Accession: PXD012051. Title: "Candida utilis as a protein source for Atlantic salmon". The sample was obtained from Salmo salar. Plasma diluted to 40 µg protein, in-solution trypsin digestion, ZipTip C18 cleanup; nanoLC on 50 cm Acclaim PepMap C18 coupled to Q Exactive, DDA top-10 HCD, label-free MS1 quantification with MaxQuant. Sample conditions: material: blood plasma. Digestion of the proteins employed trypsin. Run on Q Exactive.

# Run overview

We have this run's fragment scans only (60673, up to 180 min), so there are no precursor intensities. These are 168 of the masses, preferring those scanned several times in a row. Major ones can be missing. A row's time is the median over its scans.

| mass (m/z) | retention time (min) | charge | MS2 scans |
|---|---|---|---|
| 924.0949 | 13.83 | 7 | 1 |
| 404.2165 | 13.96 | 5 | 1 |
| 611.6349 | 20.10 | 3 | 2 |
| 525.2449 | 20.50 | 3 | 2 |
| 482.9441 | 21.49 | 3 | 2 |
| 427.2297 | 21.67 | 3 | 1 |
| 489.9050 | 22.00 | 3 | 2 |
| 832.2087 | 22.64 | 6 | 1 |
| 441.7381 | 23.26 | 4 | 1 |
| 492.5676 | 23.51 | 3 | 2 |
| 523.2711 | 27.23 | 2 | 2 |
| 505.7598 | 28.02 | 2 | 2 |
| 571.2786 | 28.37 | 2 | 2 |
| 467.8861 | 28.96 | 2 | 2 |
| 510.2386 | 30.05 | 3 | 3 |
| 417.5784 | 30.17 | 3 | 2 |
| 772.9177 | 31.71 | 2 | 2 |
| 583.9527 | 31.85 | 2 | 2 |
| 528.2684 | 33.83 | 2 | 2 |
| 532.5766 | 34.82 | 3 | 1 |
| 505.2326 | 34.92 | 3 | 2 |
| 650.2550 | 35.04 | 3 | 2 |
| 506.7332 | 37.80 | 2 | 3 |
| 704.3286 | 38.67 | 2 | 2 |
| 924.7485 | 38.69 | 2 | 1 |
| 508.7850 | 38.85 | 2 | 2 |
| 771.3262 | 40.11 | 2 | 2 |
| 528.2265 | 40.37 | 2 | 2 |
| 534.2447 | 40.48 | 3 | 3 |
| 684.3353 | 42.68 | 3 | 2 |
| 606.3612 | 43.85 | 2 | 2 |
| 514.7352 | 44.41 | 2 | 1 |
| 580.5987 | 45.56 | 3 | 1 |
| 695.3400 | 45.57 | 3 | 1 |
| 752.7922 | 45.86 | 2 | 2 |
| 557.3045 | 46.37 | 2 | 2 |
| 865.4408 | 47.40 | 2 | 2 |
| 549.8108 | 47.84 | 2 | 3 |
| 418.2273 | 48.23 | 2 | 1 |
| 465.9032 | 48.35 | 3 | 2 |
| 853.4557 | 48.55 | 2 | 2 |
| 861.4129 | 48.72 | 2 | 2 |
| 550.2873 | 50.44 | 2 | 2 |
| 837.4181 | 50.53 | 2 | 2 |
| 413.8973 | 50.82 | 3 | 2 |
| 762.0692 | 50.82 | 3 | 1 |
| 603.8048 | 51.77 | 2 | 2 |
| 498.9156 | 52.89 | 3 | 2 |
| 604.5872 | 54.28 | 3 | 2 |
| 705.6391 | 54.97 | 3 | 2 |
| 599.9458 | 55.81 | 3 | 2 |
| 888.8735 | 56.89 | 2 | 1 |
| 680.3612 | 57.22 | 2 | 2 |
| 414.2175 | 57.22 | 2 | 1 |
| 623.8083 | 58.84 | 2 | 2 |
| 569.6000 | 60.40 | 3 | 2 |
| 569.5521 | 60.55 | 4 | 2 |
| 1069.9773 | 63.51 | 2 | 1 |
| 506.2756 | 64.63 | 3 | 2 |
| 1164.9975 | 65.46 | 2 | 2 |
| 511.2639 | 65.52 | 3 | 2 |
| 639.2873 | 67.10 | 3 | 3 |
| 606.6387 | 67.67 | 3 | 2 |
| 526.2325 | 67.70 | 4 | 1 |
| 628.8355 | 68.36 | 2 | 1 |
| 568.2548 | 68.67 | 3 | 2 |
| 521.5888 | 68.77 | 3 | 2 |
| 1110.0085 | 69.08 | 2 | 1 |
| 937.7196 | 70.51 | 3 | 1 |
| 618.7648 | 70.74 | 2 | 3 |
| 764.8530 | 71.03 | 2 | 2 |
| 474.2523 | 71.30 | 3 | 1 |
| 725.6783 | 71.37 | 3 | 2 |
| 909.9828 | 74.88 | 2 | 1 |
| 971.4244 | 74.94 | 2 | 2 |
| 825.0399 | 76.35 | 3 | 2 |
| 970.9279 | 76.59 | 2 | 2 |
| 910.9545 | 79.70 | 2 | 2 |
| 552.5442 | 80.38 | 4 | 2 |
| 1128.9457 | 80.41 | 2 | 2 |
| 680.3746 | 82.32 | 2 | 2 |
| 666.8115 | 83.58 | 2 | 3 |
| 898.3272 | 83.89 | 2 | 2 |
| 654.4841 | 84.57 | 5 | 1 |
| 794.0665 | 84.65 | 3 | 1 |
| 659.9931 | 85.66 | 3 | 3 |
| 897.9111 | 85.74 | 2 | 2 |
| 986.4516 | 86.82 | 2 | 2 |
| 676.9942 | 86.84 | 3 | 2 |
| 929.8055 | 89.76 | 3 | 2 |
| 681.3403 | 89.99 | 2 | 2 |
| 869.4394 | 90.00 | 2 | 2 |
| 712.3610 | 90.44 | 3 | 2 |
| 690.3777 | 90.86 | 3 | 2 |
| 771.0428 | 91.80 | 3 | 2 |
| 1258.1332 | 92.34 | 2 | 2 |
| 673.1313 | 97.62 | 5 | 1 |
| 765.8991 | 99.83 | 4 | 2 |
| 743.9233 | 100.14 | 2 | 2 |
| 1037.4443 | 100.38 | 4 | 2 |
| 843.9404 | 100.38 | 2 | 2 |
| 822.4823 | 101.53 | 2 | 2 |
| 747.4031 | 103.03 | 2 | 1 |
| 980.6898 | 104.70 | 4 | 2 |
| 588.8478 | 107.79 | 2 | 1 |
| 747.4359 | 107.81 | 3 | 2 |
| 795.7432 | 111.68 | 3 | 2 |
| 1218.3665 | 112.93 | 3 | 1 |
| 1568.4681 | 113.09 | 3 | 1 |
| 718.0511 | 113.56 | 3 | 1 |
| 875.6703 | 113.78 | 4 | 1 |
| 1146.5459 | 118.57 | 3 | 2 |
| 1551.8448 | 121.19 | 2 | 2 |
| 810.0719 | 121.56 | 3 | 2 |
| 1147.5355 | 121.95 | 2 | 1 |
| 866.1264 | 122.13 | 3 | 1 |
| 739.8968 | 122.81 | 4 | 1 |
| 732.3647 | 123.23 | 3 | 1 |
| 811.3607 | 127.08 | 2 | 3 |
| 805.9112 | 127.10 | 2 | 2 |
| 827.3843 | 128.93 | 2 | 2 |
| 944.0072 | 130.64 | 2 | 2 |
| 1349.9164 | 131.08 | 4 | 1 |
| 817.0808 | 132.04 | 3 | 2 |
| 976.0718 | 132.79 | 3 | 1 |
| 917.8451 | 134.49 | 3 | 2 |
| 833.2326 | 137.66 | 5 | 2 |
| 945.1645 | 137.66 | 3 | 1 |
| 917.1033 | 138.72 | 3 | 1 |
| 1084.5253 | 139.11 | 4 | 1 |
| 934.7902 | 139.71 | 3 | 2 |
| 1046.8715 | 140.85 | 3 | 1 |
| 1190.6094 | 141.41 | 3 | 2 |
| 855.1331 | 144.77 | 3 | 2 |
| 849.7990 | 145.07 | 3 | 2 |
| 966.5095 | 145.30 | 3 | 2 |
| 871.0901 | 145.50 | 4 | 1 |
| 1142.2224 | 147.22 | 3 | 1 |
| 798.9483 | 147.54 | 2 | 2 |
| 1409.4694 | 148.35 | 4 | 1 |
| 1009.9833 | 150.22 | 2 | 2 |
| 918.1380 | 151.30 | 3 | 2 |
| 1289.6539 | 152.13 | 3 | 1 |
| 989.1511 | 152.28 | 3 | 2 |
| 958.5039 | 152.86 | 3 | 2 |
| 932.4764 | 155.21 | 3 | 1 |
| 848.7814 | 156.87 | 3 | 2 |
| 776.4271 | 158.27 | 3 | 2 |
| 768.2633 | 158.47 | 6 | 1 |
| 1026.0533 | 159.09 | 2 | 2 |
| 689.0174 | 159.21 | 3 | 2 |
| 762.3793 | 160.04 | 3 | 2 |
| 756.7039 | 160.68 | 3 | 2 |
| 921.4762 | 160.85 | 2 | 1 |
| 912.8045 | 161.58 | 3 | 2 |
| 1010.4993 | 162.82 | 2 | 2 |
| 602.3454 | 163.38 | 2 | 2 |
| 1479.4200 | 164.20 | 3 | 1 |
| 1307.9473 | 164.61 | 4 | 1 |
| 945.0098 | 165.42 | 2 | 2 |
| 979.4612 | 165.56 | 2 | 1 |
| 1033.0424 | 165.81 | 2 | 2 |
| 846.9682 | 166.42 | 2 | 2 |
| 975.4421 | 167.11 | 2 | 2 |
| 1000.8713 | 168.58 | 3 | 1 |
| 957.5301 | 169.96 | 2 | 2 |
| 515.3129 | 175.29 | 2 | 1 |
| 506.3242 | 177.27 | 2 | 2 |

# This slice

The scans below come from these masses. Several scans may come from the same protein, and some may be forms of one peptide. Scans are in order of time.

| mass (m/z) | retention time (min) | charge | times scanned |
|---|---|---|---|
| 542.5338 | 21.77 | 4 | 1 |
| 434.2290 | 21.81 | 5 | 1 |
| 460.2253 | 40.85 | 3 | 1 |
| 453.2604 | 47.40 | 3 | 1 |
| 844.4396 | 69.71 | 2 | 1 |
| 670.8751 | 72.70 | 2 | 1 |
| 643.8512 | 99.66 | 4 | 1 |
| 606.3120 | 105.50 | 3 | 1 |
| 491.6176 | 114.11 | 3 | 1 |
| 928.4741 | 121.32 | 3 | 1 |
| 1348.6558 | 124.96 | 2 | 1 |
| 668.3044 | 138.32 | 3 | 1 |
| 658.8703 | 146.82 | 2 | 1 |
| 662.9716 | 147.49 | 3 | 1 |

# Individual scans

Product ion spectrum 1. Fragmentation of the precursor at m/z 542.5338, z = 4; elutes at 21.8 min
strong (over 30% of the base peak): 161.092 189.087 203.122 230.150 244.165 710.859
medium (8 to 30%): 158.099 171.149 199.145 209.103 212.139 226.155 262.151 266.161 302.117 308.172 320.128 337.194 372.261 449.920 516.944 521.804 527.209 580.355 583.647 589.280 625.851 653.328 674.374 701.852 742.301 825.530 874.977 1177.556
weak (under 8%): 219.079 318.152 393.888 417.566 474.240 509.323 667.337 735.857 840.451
Suggested sequence: TSMVVTKPQGEDSQVAHKPK (strong)
Protein: Inter-alpha-trypsin inhibitor heavy chain H3 isoform X1 (LOC106565161, A0A1S3L906)
Peak assignments:
m/z 244.165: y2
m/z 372.261: y3
m/z 509.323: y4
m/z 580.355: y5
m/z 710.859: y13++
m/z 474.240: y13+++
m/z 516.944: y14+++
m/z 874.977: y16++
m/z 583.647: y16+++
m/z 189.087: b2
m/z 320.128: b3
m/z 226.155: y2-H2O
m/z 653.328: y12-H2O++
m/z 701.852: y13-H2O++
m/z 302.117: b3-H2O
m/z 735.857: b14-H2O++
m/z 161.092: a2
m/z 171.149: internal VV-CO
m/z 199.145: internal VV
m/z 209.103: internal AH
m/z 212.139: internal TK-H2O
m/z 219.079: internal SM
m/z 230.150: internal TK
m/z 266.161: internal HK
m/z 308.172: internal VAH
m/z 527.209: internal PQGED

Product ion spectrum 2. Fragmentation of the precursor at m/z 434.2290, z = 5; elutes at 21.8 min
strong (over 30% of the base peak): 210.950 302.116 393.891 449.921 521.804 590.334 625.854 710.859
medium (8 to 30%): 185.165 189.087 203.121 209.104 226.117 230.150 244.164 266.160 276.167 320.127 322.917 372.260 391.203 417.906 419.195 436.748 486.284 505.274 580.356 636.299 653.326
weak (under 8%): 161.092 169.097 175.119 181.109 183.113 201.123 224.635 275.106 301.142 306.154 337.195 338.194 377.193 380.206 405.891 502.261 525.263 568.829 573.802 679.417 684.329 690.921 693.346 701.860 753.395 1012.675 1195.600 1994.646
Same neutral mass as scan 1, in a different charge state and at about the same time. Shared peaks include that scan's b2, b3, y2, y3, y5 and y13++.
Suggested sequence: TSMVVTKPQGEDSQVAHKPK (very strong)
Protein: Inter-alpha-trypsin inhibitor heavy chain H3 isoform X1 (LOC106565161, A0A1S3L906)
Peak assignments:
m/z 244.164: y2
m/z 372.260: y3
m/z 580.356: y5
m/z 679.417: y6
m/z 505.274: y9++
m/z 1195.600: y11
m/z 710.859: y13++
m/z 189.087: b2
m/z 320.127: b3
m/z 419.195: b4
m/z 653.326: y12-H2O++
m/z 701.860: y13-H2O++
m/z 302.116: b3-H2O
m/z 161.092: a2
m/z 391.203: a4
m/z 337.195: internal AHK

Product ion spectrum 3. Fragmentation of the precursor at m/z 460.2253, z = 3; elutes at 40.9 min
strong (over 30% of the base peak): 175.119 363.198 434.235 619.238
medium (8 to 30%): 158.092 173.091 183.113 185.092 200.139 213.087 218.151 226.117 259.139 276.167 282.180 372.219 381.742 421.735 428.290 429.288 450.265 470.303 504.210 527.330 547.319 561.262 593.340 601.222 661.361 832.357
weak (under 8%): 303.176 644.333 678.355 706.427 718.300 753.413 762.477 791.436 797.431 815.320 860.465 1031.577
Suggested sequence: DKEMDVNIASTR (very strong)
Protein: Inter-alpha-trypsin inhibitor heavy chain H3 isoform X1 (LOC106565161, A0A1S3L906)
Peak assignments:
m/z 175.119: y1
m/z 276.167: y2
m/z 363.198: y3
m/z 434.235: y4
m/z 547.319: y5
m/z 661.361: y6
m/z 504.210: b4
m/z 619.238: b5
m/z 718.300: b6
m/z 832.357: b7
m/z 158.092: y1-NH3
m/z 259.139: y2-NH3
m/z 644.333: y6-NH3
m/z 226.117: b2-H2O
m/z 601.222: b5-H2O
m/z 815.320: b7-NH3

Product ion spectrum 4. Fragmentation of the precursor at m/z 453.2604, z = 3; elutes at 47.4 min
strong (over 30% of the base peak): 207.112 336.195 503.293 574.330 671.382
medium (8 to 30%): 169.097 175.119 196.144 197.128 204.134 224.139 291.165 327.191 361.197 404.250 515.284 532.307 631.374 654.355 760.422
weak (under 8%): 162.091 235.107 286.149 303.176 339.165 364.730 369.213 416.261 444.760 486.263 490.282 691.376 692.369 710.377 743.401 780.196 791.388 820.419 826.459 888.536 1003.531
Suggested sequence: QLLDKEVQLSGK (very strong)
Protein: Inter-alpha-trypsin inhibitor heavy chain H3 isoform X1 (LOC106565161, A0A1S3L906)
Peak assignments:
m/z 204.134: y2
m/z 291.165: y3
m/z 404.250: y4
m/z 532.307: y5
m/z 631.374: y6
m/z 760.422: y7
m/z 444.760: y8++
m/z 1003.531: y9
m/z 826.459: b7
m/z 515.284: y5-NH3
m/z 743.401: y7-NH3
m/z 224.139: b2-H2O
m/z 710.377: b6-NH3

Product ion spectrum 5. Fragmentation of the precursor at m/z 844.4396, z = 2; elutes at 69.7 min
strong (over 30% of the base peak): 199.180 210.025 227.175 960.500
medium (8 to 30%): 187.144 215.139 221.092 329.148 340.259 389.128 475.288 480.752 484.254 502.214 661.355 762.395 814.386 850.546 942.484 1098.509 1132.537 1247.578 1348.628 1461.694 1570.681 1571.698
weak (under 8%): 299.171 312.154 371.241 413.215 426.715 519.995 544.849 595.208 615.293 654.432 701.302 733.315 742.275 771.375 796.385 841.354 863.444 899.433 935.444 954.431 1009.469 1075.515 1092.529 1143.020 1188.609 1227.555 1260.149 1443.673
Suggested sequence: ILLTDGDPTTGETNLK (very strong)
Protein: Inter-alpha-trypsin inhibitor heavy chain H3 isoform X1 (LOC106565161, A0A1S3L906)
Peak assignments:
m/z 475.288: y4
m/z 661.355: y6
m/z 762.395: y7
m/z 863.444: y8
m/z 960.500: y9
m/z 480.752: y9++
m/z 1075.515: y10
m/z 1132.537: y11
m/z 1247.578: y12
m/z 1348.628: y13
m/z 1461.694: y14
m/z 227.175: b2
m/z 340.259: b3
m/z 942.484: y9-H2O
m/z 615.293: y12-H2O++
m/z 1443.673: y14-H2O
m/z 199.180: a2
m/z 187.144: internal LT-CO
m/z 215.139: internal LT
m/z 389.128: internal TDGD

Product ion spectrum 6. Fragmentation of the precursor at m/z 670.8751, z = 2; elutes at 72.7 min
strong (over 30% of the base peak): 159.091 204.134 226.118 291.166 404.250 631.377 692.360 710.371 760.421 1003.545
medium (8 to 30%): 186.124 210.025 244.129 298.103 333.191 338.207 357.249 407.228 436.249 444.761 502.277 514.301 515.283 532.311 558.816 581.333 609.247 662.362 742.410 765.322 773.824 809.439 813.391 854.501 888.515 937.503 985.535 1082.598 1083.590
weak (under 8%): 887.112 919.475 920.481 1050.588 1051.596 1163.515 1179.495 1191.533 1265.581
Relative to scan 4, the neutral mass is about 17.02 Da lighter. Shared peaks include scan 4's y2, y3, y4, y5, y6, y7, y8++ and y9. Shifted by that mass: that scan's b7 to 809.439.
Suggested sequence: (pyro)-QLLDKEVQLSGK (very strong)
Protein: Inter-alpha-trypsin inhibitor heavy chain H3 isoform X1 (LOC106565161, A0A1S3L906)
Peak assignments:
m/z 204.134: y2
m/z 291.166: y3
m/z 404.250: y4
m/z 532.311: y5
m/z 631.377: y6
m/z 760.421: y7
m/z 888.515: y8
m/z 444.761: y8++
m/z 1003.545: y9
m/z 502.277: y9++
m/z 558.816: y10++
m/z 338.207: b3
m/z 581.333: b5
m/z 710.371: b6
m/z 809.439: b7
m/z 937.503: b8
m/z 1050.588: b9
m/z 186.124: y2-H2O
m/z 514.301: y5-H2O
m/z 515.283: y5-NH3
m/z 742.410: y7-H2O
m/z 436.249: y8-NH3++
m/z 985.535: y9-H2O
m/z 692.360: b6-H2O
m/z 920.481: b8-NH3
m/z 662.362: p-NH3++
m/z 244.129: internal DK
m/z 1051.596: b9 iso1

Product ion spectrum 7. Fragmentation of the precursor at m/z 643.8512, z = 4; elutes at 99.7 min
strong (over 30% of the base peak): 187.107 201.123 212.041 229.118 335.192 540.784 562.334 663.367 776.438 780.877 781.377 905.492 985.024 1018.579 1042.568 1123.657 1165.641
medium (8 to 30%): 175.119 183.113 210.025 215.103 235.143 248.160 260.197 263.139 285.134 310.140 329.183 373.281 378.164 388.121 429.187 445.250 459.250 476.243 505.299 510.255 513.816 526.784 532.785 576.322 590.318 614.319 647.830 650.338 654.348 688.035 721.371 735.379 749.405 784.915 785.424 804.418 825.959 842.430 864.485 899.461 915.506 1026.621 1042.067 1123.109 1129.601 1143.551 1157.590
Suggested sequence: IDVYINERPGIHFLEITGGLSTK (very strong)
Protein: Inter-alpha-trypsin inhibitor heavy chain H3 isoform X1 (LOC106565161, A0A1S3L906)
Peak assignments:
m/z 248.160: y2
m/z 335.192: y3
m/z 505.299: y5
m/z 663.367: y7
m/z 776.438: y8
m/z 905.492: y9
m/z 1018.579: y10
m/z 1165.641: y11
m/z 785.424: y15++
m/z 985.024: y18++
m/z 1123.109: y20++
m/z 229.118: b2
m/z 1157.590: b10
m/z 201.123: a2
m/z 1129.601: a10
m/z 329.183: internal ITGG
m/z 378.164: internal DVY

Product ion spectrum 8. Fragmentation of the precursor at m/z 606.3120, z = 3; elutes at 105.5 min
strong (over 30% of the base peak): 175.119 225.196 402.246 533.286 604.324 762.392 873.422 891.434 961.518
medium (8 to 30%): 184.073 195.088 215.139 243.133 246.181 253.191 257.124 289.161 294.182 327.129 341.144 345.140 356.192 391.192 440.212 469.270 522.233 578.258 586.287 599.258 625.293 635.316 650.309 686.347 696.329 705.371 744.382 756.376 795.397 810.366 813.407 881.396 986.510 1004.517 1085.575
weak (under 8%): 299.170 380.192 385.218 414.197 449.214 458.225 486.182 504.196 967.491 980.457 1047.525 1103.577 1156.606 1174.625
Suggested sequence: GATDINAAVLEGTAMLNR (very strong)
Protein: Inter-alpha-trypsin inhibitor heavy chain H3 isoform X1 (LOC106565161, A0A1S3L906)
Peak assignments:
m/z 175.119: y1
m/z 289.161: y2
m/z 402.246: y3
m/z 533.286: y4
m/z 604.324: y5
m/z 705.371: y6
m/z 762.392: y7
m/z 891.434: y8
m/z 1004.517: y9
m/z 1103.577: y10
m/z 1174.625: y11
m/z 345.140: b4
m/z 458.225: b5
m/z 813.407: b9
m/z 385.218: y3-NH3
m/z 744.382: y7-H2O
m/z 873.422: y8-H2O
m/z 986.510: y9-H2O
m/z 1085.575: y10-H2O
m/z 1156.606: y11-H2O
m/z 327.129: b4-H2O
m/z 440.212: b5-H2O
m/z 625.293: b7-H2O
m/z 696.329: b8-H2O
m/z 795.397: b9-H2O
m/z 215.139: internal LE-CO
m/z 243.133: internal LE
m/z 257.124: internal NAA
m/z 299.170: internal INA
m/z 356.192: internal NAAV
m/z 414.197: internal DINA

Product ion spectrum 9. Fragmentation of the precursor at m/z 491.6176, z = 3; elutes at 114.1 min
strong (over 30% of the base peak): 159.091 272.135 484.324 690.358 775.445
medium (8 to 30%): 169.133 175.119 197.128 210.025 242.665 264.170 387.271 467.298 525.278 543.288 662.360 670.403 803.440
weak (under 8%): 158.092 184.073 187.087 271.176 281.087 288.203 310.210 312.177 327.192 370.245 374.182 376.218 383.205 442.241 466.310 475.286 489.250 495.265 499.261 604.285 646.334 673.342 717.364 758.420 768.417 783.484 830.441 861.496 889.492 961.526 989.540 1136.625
Suggested sequence: RN(deam)GITFLWPVLR (strong)
Protein: Inter-alpha-trypsin inhibitor heavy chain H3 isoform X1 (LOC106565161, A0A1S3L906)
Peak assignments:
m/z 175.119: y1
m/z 288.203: y2
m/z 387.271: y3
m/z 484.324: y4
m/z 242.665: y4++
m/z 670.403: y5
m/z 783.484: y6
m/z 272.135: b2
m/z 442.241: b4
m/z 543.288: b5
m/z 690.358: b6
m/z 803.440: b7
m/z 495.265: b8++
m/z 158.092: y1-NH3
m/z 271.176: y2-NH3
m/z 370.245: y3-NH3
m/z 466.310: y4-H2O
m/z 467.298: y4-NH3
m/z 327.192: y5-NH3++
m/z 525.278: b5-H2O
m/z 662.360: a6
m/z 775.445: a7
m/z 169.133: internal PV-CO
m/z 197.128: internal PV
m/z 310.210: internal PVL
m/z 383.205: internal WPV
m/z 159.091: imm(W)

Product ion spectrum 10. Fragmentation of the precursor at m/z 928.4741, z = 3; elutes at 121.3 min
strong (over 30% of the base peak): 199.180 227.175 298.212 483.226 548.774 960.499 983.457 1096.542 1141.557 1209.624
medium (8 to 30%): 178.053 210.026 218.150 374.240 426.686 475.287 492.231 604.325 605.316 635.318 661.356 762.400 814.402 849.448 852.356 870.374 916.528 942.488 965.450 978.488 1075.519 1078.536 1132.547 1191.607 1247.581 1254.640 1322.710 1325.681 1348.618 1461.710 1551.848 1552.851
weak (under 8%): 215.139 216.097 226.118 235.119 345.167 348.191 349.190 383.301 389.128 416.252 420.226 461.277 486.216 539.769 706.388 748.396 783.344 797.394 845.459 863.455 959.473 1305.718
Relative to scan 5, the neutral mass is about 1095.54 Da heavier. Recurring here: that scan's y6, y7, y9, y10, y11, y12, y13 and y14. Moved by the same mass: that scan's b2 to 1322.710 (b12 here).
Suggested sequence: HPQEGSFSLLILLTDGDPTTGETNLK (very strong)
Protein: Inter-alpha-trypsin inhibitor heavy chain H3 isoform X1 (LOC106565161, A0A1S3L906)
Peak assignments:
m/z 374.240: y3
m/z 475.287: y4
m/z 604.325: y5
m/z 661.356: y6
m/z 762.400: y7
m/z 960.499: y9
m/z 1075.519: y10
m/z 1132.547: y11
m/z 1247.581: y12
m/z 1348.618: y13
m/z 1461.710: y14
m/z 235.119: b2
m/z 783.344: b7
m/z 870.374: b8
m/z 983.457: b9
m/z 492.231: b9++
m/z 1096.542: b10
m/z 548.774: b10++
m/z 1209.624: b11
m/z 605.316: b11++
m/z 1322.710: b12
m/z 942.488: y9-H2O
m/z 345.167: b3-H2O
m/z 852.356: b8-H2O
m/z 426.686: b8-H2O++
m/z 965.450: b9-H2O
m/z 483.226: b9-H2O++
m/z 1078.536: b10-H2O
m/z 539.769: b10-H2O++
m/z 1191.607: b11-H2O
m/z 199.180: internal LL-CO
m/z 215.139: internal LT
m/z 216.097: internal TN
m/z 226.118: internal PQ
m/z 227.175: internal LL
m/z 348.191: internal FSL
m/z 389.128: internal TDGD
m/z 461.277: internal FSLL
m/z 486.216: internal PTTGE

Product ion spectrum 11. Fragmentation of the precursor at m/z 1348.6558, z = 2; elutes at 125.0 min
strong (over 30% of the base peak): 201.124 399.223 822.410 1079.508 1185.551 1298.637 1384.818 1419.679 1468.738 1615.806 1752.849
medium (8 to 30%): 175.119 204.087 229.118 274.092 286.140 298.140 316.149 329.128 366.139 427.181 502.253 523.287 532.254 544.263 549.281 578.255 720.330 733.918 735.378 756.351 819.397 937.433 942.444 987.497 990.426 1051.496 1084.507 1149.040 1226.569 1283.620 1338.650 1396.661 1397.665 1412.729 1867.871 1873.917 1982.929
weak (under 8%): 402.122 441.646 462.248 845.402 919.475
Suggested sequence: ILGDLAEDDHFGLITFDSSVSTWR at M+2 (very strong)
Protein: Inter-alpha-trypsin inhibitor heavy chain H3 isoform X1 (LOC106565161, A0A1S3L906)
Peak assignments:
m/z 175.119: y1
m/z 462.248: y3
m/z 549.281: y4
m/z 735.378: y6
m/z 822.410: y7
m/z 937.433: y8
m/z 1084.507: y9
m/z 1185.551: y10
m/z 1298.637: y11
m/z 1468.738: y13
m/z 1615.806: y14
m/z 1752.849: y15
m/z 1867.871: y16
m/z 1982.929: y17
m/z 399.223: b4
m/z 942.444: b9
m/z 1079.508: b10
m/z 1226.569: b11
m/z 1396.661: b13
m/z 532.254: y4-NH3
m/z 1338.650: p-H2O++
m/z 201.124: internal DL-CO
m/z 229.118: internal DL
m/z 286.140: internal LGD
m/z 1397.665: b13 iso1

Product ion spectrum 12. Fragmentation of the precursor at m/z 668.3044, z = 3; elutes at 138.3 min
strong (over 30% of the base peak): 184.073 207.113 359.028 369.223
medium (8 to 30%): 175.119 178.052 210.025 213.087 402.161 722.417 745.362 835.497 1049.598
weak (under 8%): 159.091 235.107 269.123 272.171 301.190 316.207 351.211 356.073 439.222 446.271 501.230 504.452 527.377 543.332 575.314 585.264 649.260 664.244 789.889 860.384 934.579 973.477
Suggested sequence: SFPDFAM(ox)AFLDFNDPPR (strong)
Protein: Inter-alpha-trypsin inhibitor heavy chain H3 isoform X1 (LOC106565161, A0A1S3L906)
Peak assignments:
m/z 175.119: y1
m/z 272.171: y2
m/z 369.223: y3
m/z 745.362: y6
m/z 860.384: y7
m/z 973.477: y8
m/z 235.107: b2
m/z 351.211: y3-H2O
m/z 207.113: a2
m/z 649.260: internal PDFAM(ox)A

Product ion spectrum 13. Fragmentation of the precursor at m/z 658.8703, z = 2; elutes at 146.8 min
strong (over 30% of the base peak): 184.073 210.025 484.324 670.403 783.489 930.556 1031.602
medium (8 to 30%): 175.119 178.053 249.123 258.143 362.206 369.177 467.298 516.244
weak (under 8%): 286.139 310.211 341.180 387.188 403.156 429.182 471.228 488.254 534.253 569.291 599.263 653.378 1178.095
Compared with scan 9, the neutral mass is about 156.10 Da lighter. Shared peaks include scan 9's y1, y4, y5 and y6. Shifted by that mass: that scan's b4 to 286.139 (b3 here), b5 to 387.188 (b4 here), b6 to 534.253 (b5 here).
Suggested sequence: N(deam)GITFLWPVLR (very strong)
Protein: Inter-alpha-trypsin inhibitor heavy chain H3 isoform X1 (LOC106565161, A0A1S3L906)
Peak assignments:
m/z 175.119: y1
m/z 484.324: y4
m/z 670.403: y5
m/z 783.489: y6
m/z 930.556: y7
m/z 1031.602: y8
m/z 286.139: b3
m/z 387.188: b4
m/z 534.253: b5
m/z 467.298: y4-NH3
m/z 653.378: y5-NH3
m/z 369.177: b4-H2O
m/z 516.244: b5-H2O
m/z 258.143: a3
m/z 249.123: internal TF
m/z 310.211: internal PVL
m/z 362.206: internal ITF

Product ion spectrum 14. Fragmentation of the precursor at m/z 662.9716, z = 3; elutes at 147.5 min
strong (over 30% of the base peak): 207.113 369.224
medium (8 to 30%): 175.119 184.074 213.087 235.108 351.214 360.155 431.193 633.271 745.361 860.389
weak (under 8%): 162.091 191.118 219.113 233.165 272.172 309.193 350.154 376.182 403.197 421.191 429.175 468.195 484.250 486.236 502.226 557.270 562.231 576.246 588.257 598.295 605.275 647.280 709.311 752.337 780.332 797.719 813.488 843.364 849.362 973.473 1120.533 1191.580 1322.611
Compared with scan 12, this peptide measures about 16.00 Da lighter. The peaks in common include that scan's b2, y1, y2, y3, y6, y7 and y8.
Suggested sequence: SFPDFAMAFLDFNDPPR (very strong)
Protein: Inter-alpha-trypsin inhibitor heavy chain H3 isoform X1 (LOC106565161, A0A1S3L906)
Peak assignments:
m/z 175.119: y1
m/z 272.172: y2
m/z 369.224: y3
m/z 484.250: y4
m/z 598.295: y5
m/z 745.361: y6
m/z 860.389: y7
m/z 973.473: y8
m/z 1120.533: y9
m/z 1191.580: y10
m/z 1322.611: y11
m/z 235.108: b2
m/z 351.214: y3-H2O
m/z 843.364: y7-NH3
m/z 429.175: b4-H2O
m/z 576.246: b5-H2O
m/z 647.280: b6-H2O
m/z 849.362: b8-H2O
m/z 207.113: a2
m/z 191.118: internal FA-CO
m/z 213.087: internal PD
m/z 219.113: internal FA
m/z 350.154: internal FAM
m/z 360.155: internal FPD
m/z 421.191: internal FAMA
m/z 431.193: internal PDFA
m/z 562.231: internal PDFAM
m/z 633.271: internal PDFAMA

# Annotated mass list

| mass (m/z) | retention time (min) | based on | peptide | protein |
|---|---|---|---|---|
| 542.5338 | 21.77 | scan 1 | TSMVVTKPQGEDSQVAHKPK | Inter-alpha-trypsin inhibitor heavy chain H3 isoform X1 (A0A1S3L906) |
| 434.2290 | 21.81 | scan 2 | TSMVVTKPQGEDSQVAHKPK | Inter-alpha-trypsin inhibitor heavy chain H3 isoform X1 (A0A1S3L906) |
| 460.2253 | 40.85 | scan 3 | DKEMDVNIASTR | Inter-alpha-trypsin inhibitor heavy chain H3 isoform X1 (A0A1S3L906) |
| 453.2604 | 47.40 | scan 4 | QLLDKEVQLSGK | Inter-alpha-trypsin inhibitor heavy chain H3 isoform X1 (A0A1S3L906) |
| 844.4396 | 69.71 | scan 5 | ILLTDGDPTTGETNLK | Inter-alpha-trypsin inhibitor heavy chain H3 isoform X1 (A0A1S3L906) |
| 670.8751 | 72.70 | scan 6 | (pyro)-QLLDKEVQLSGK | Inter-alpha-trypsin inhibitor heavy chain H3 isoform X1 (A0A1S3L906) |
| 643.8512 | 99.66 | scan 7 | IDVYINERPGIHFLEITGGLSTK | Inter-alpha-trypsin inhibitor heavy chain H3 isoform X1 (A0A1S3L906) |
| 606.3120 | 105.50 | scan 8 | GATDINAAVLEGTAMLNR | Inter-alpha-trypsin inhibitor heavy chain H3 isoform X1 (A0A1S3L906) |
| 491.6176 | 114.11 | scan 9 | RN(deam)GITFLWPVLR | Inter-alpha-trypsin inhibitor heavy chain H3 isoform X1 (A0A1S3L906) |
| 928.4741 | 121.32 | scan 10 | HPQEGSFSLLILLTDGDPTTGETNLK | Inter-alpha-trypsin inhibitor heavy chain H3 isoform X1 (A0A1S3L906) |
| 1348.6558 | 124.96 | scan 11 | ILGDLAEDDHFGLITFDSSVSTWR at M+2 | Inter-alpha-trypsin inhibitor heavy chain H3 isoform X1 (A0A1S3L906) |
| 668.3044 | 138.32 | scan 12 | SFPDFAM(ox)AFLDFNDPPR | Inter-alpha-trypsin inhibitor heavy chain H3 isoform X1 (A0A1S3L906) |
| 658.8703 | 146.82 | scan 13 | N(deam)GITFLWPVLR | Inter-alpha-trypsin inhibitor heavy chain H3 isoform X1 (A0A1S3L906) |
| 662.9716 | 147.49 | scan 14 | SFPDFAMAFLDFNDPPR | Inter-alpha-trypsin inhibitor heavy chain H3 isoform X1 (A0A1S3L906) |

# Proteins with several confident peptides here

- Scans 1, 2, 3, 4, 5, 6, 7, 8, 9, 10, 11, 12, 13 and 14: 11 peptides of Inter-alpha-trypsin inhibitor heavy chain H3 isoform X1 (LOC106565161, A0A1S3L906). These scans cover residues 171-193, 297-320, 345-388, 539-550, 573-592, 669-685, 801-812 and 820-831 of its 908 residues.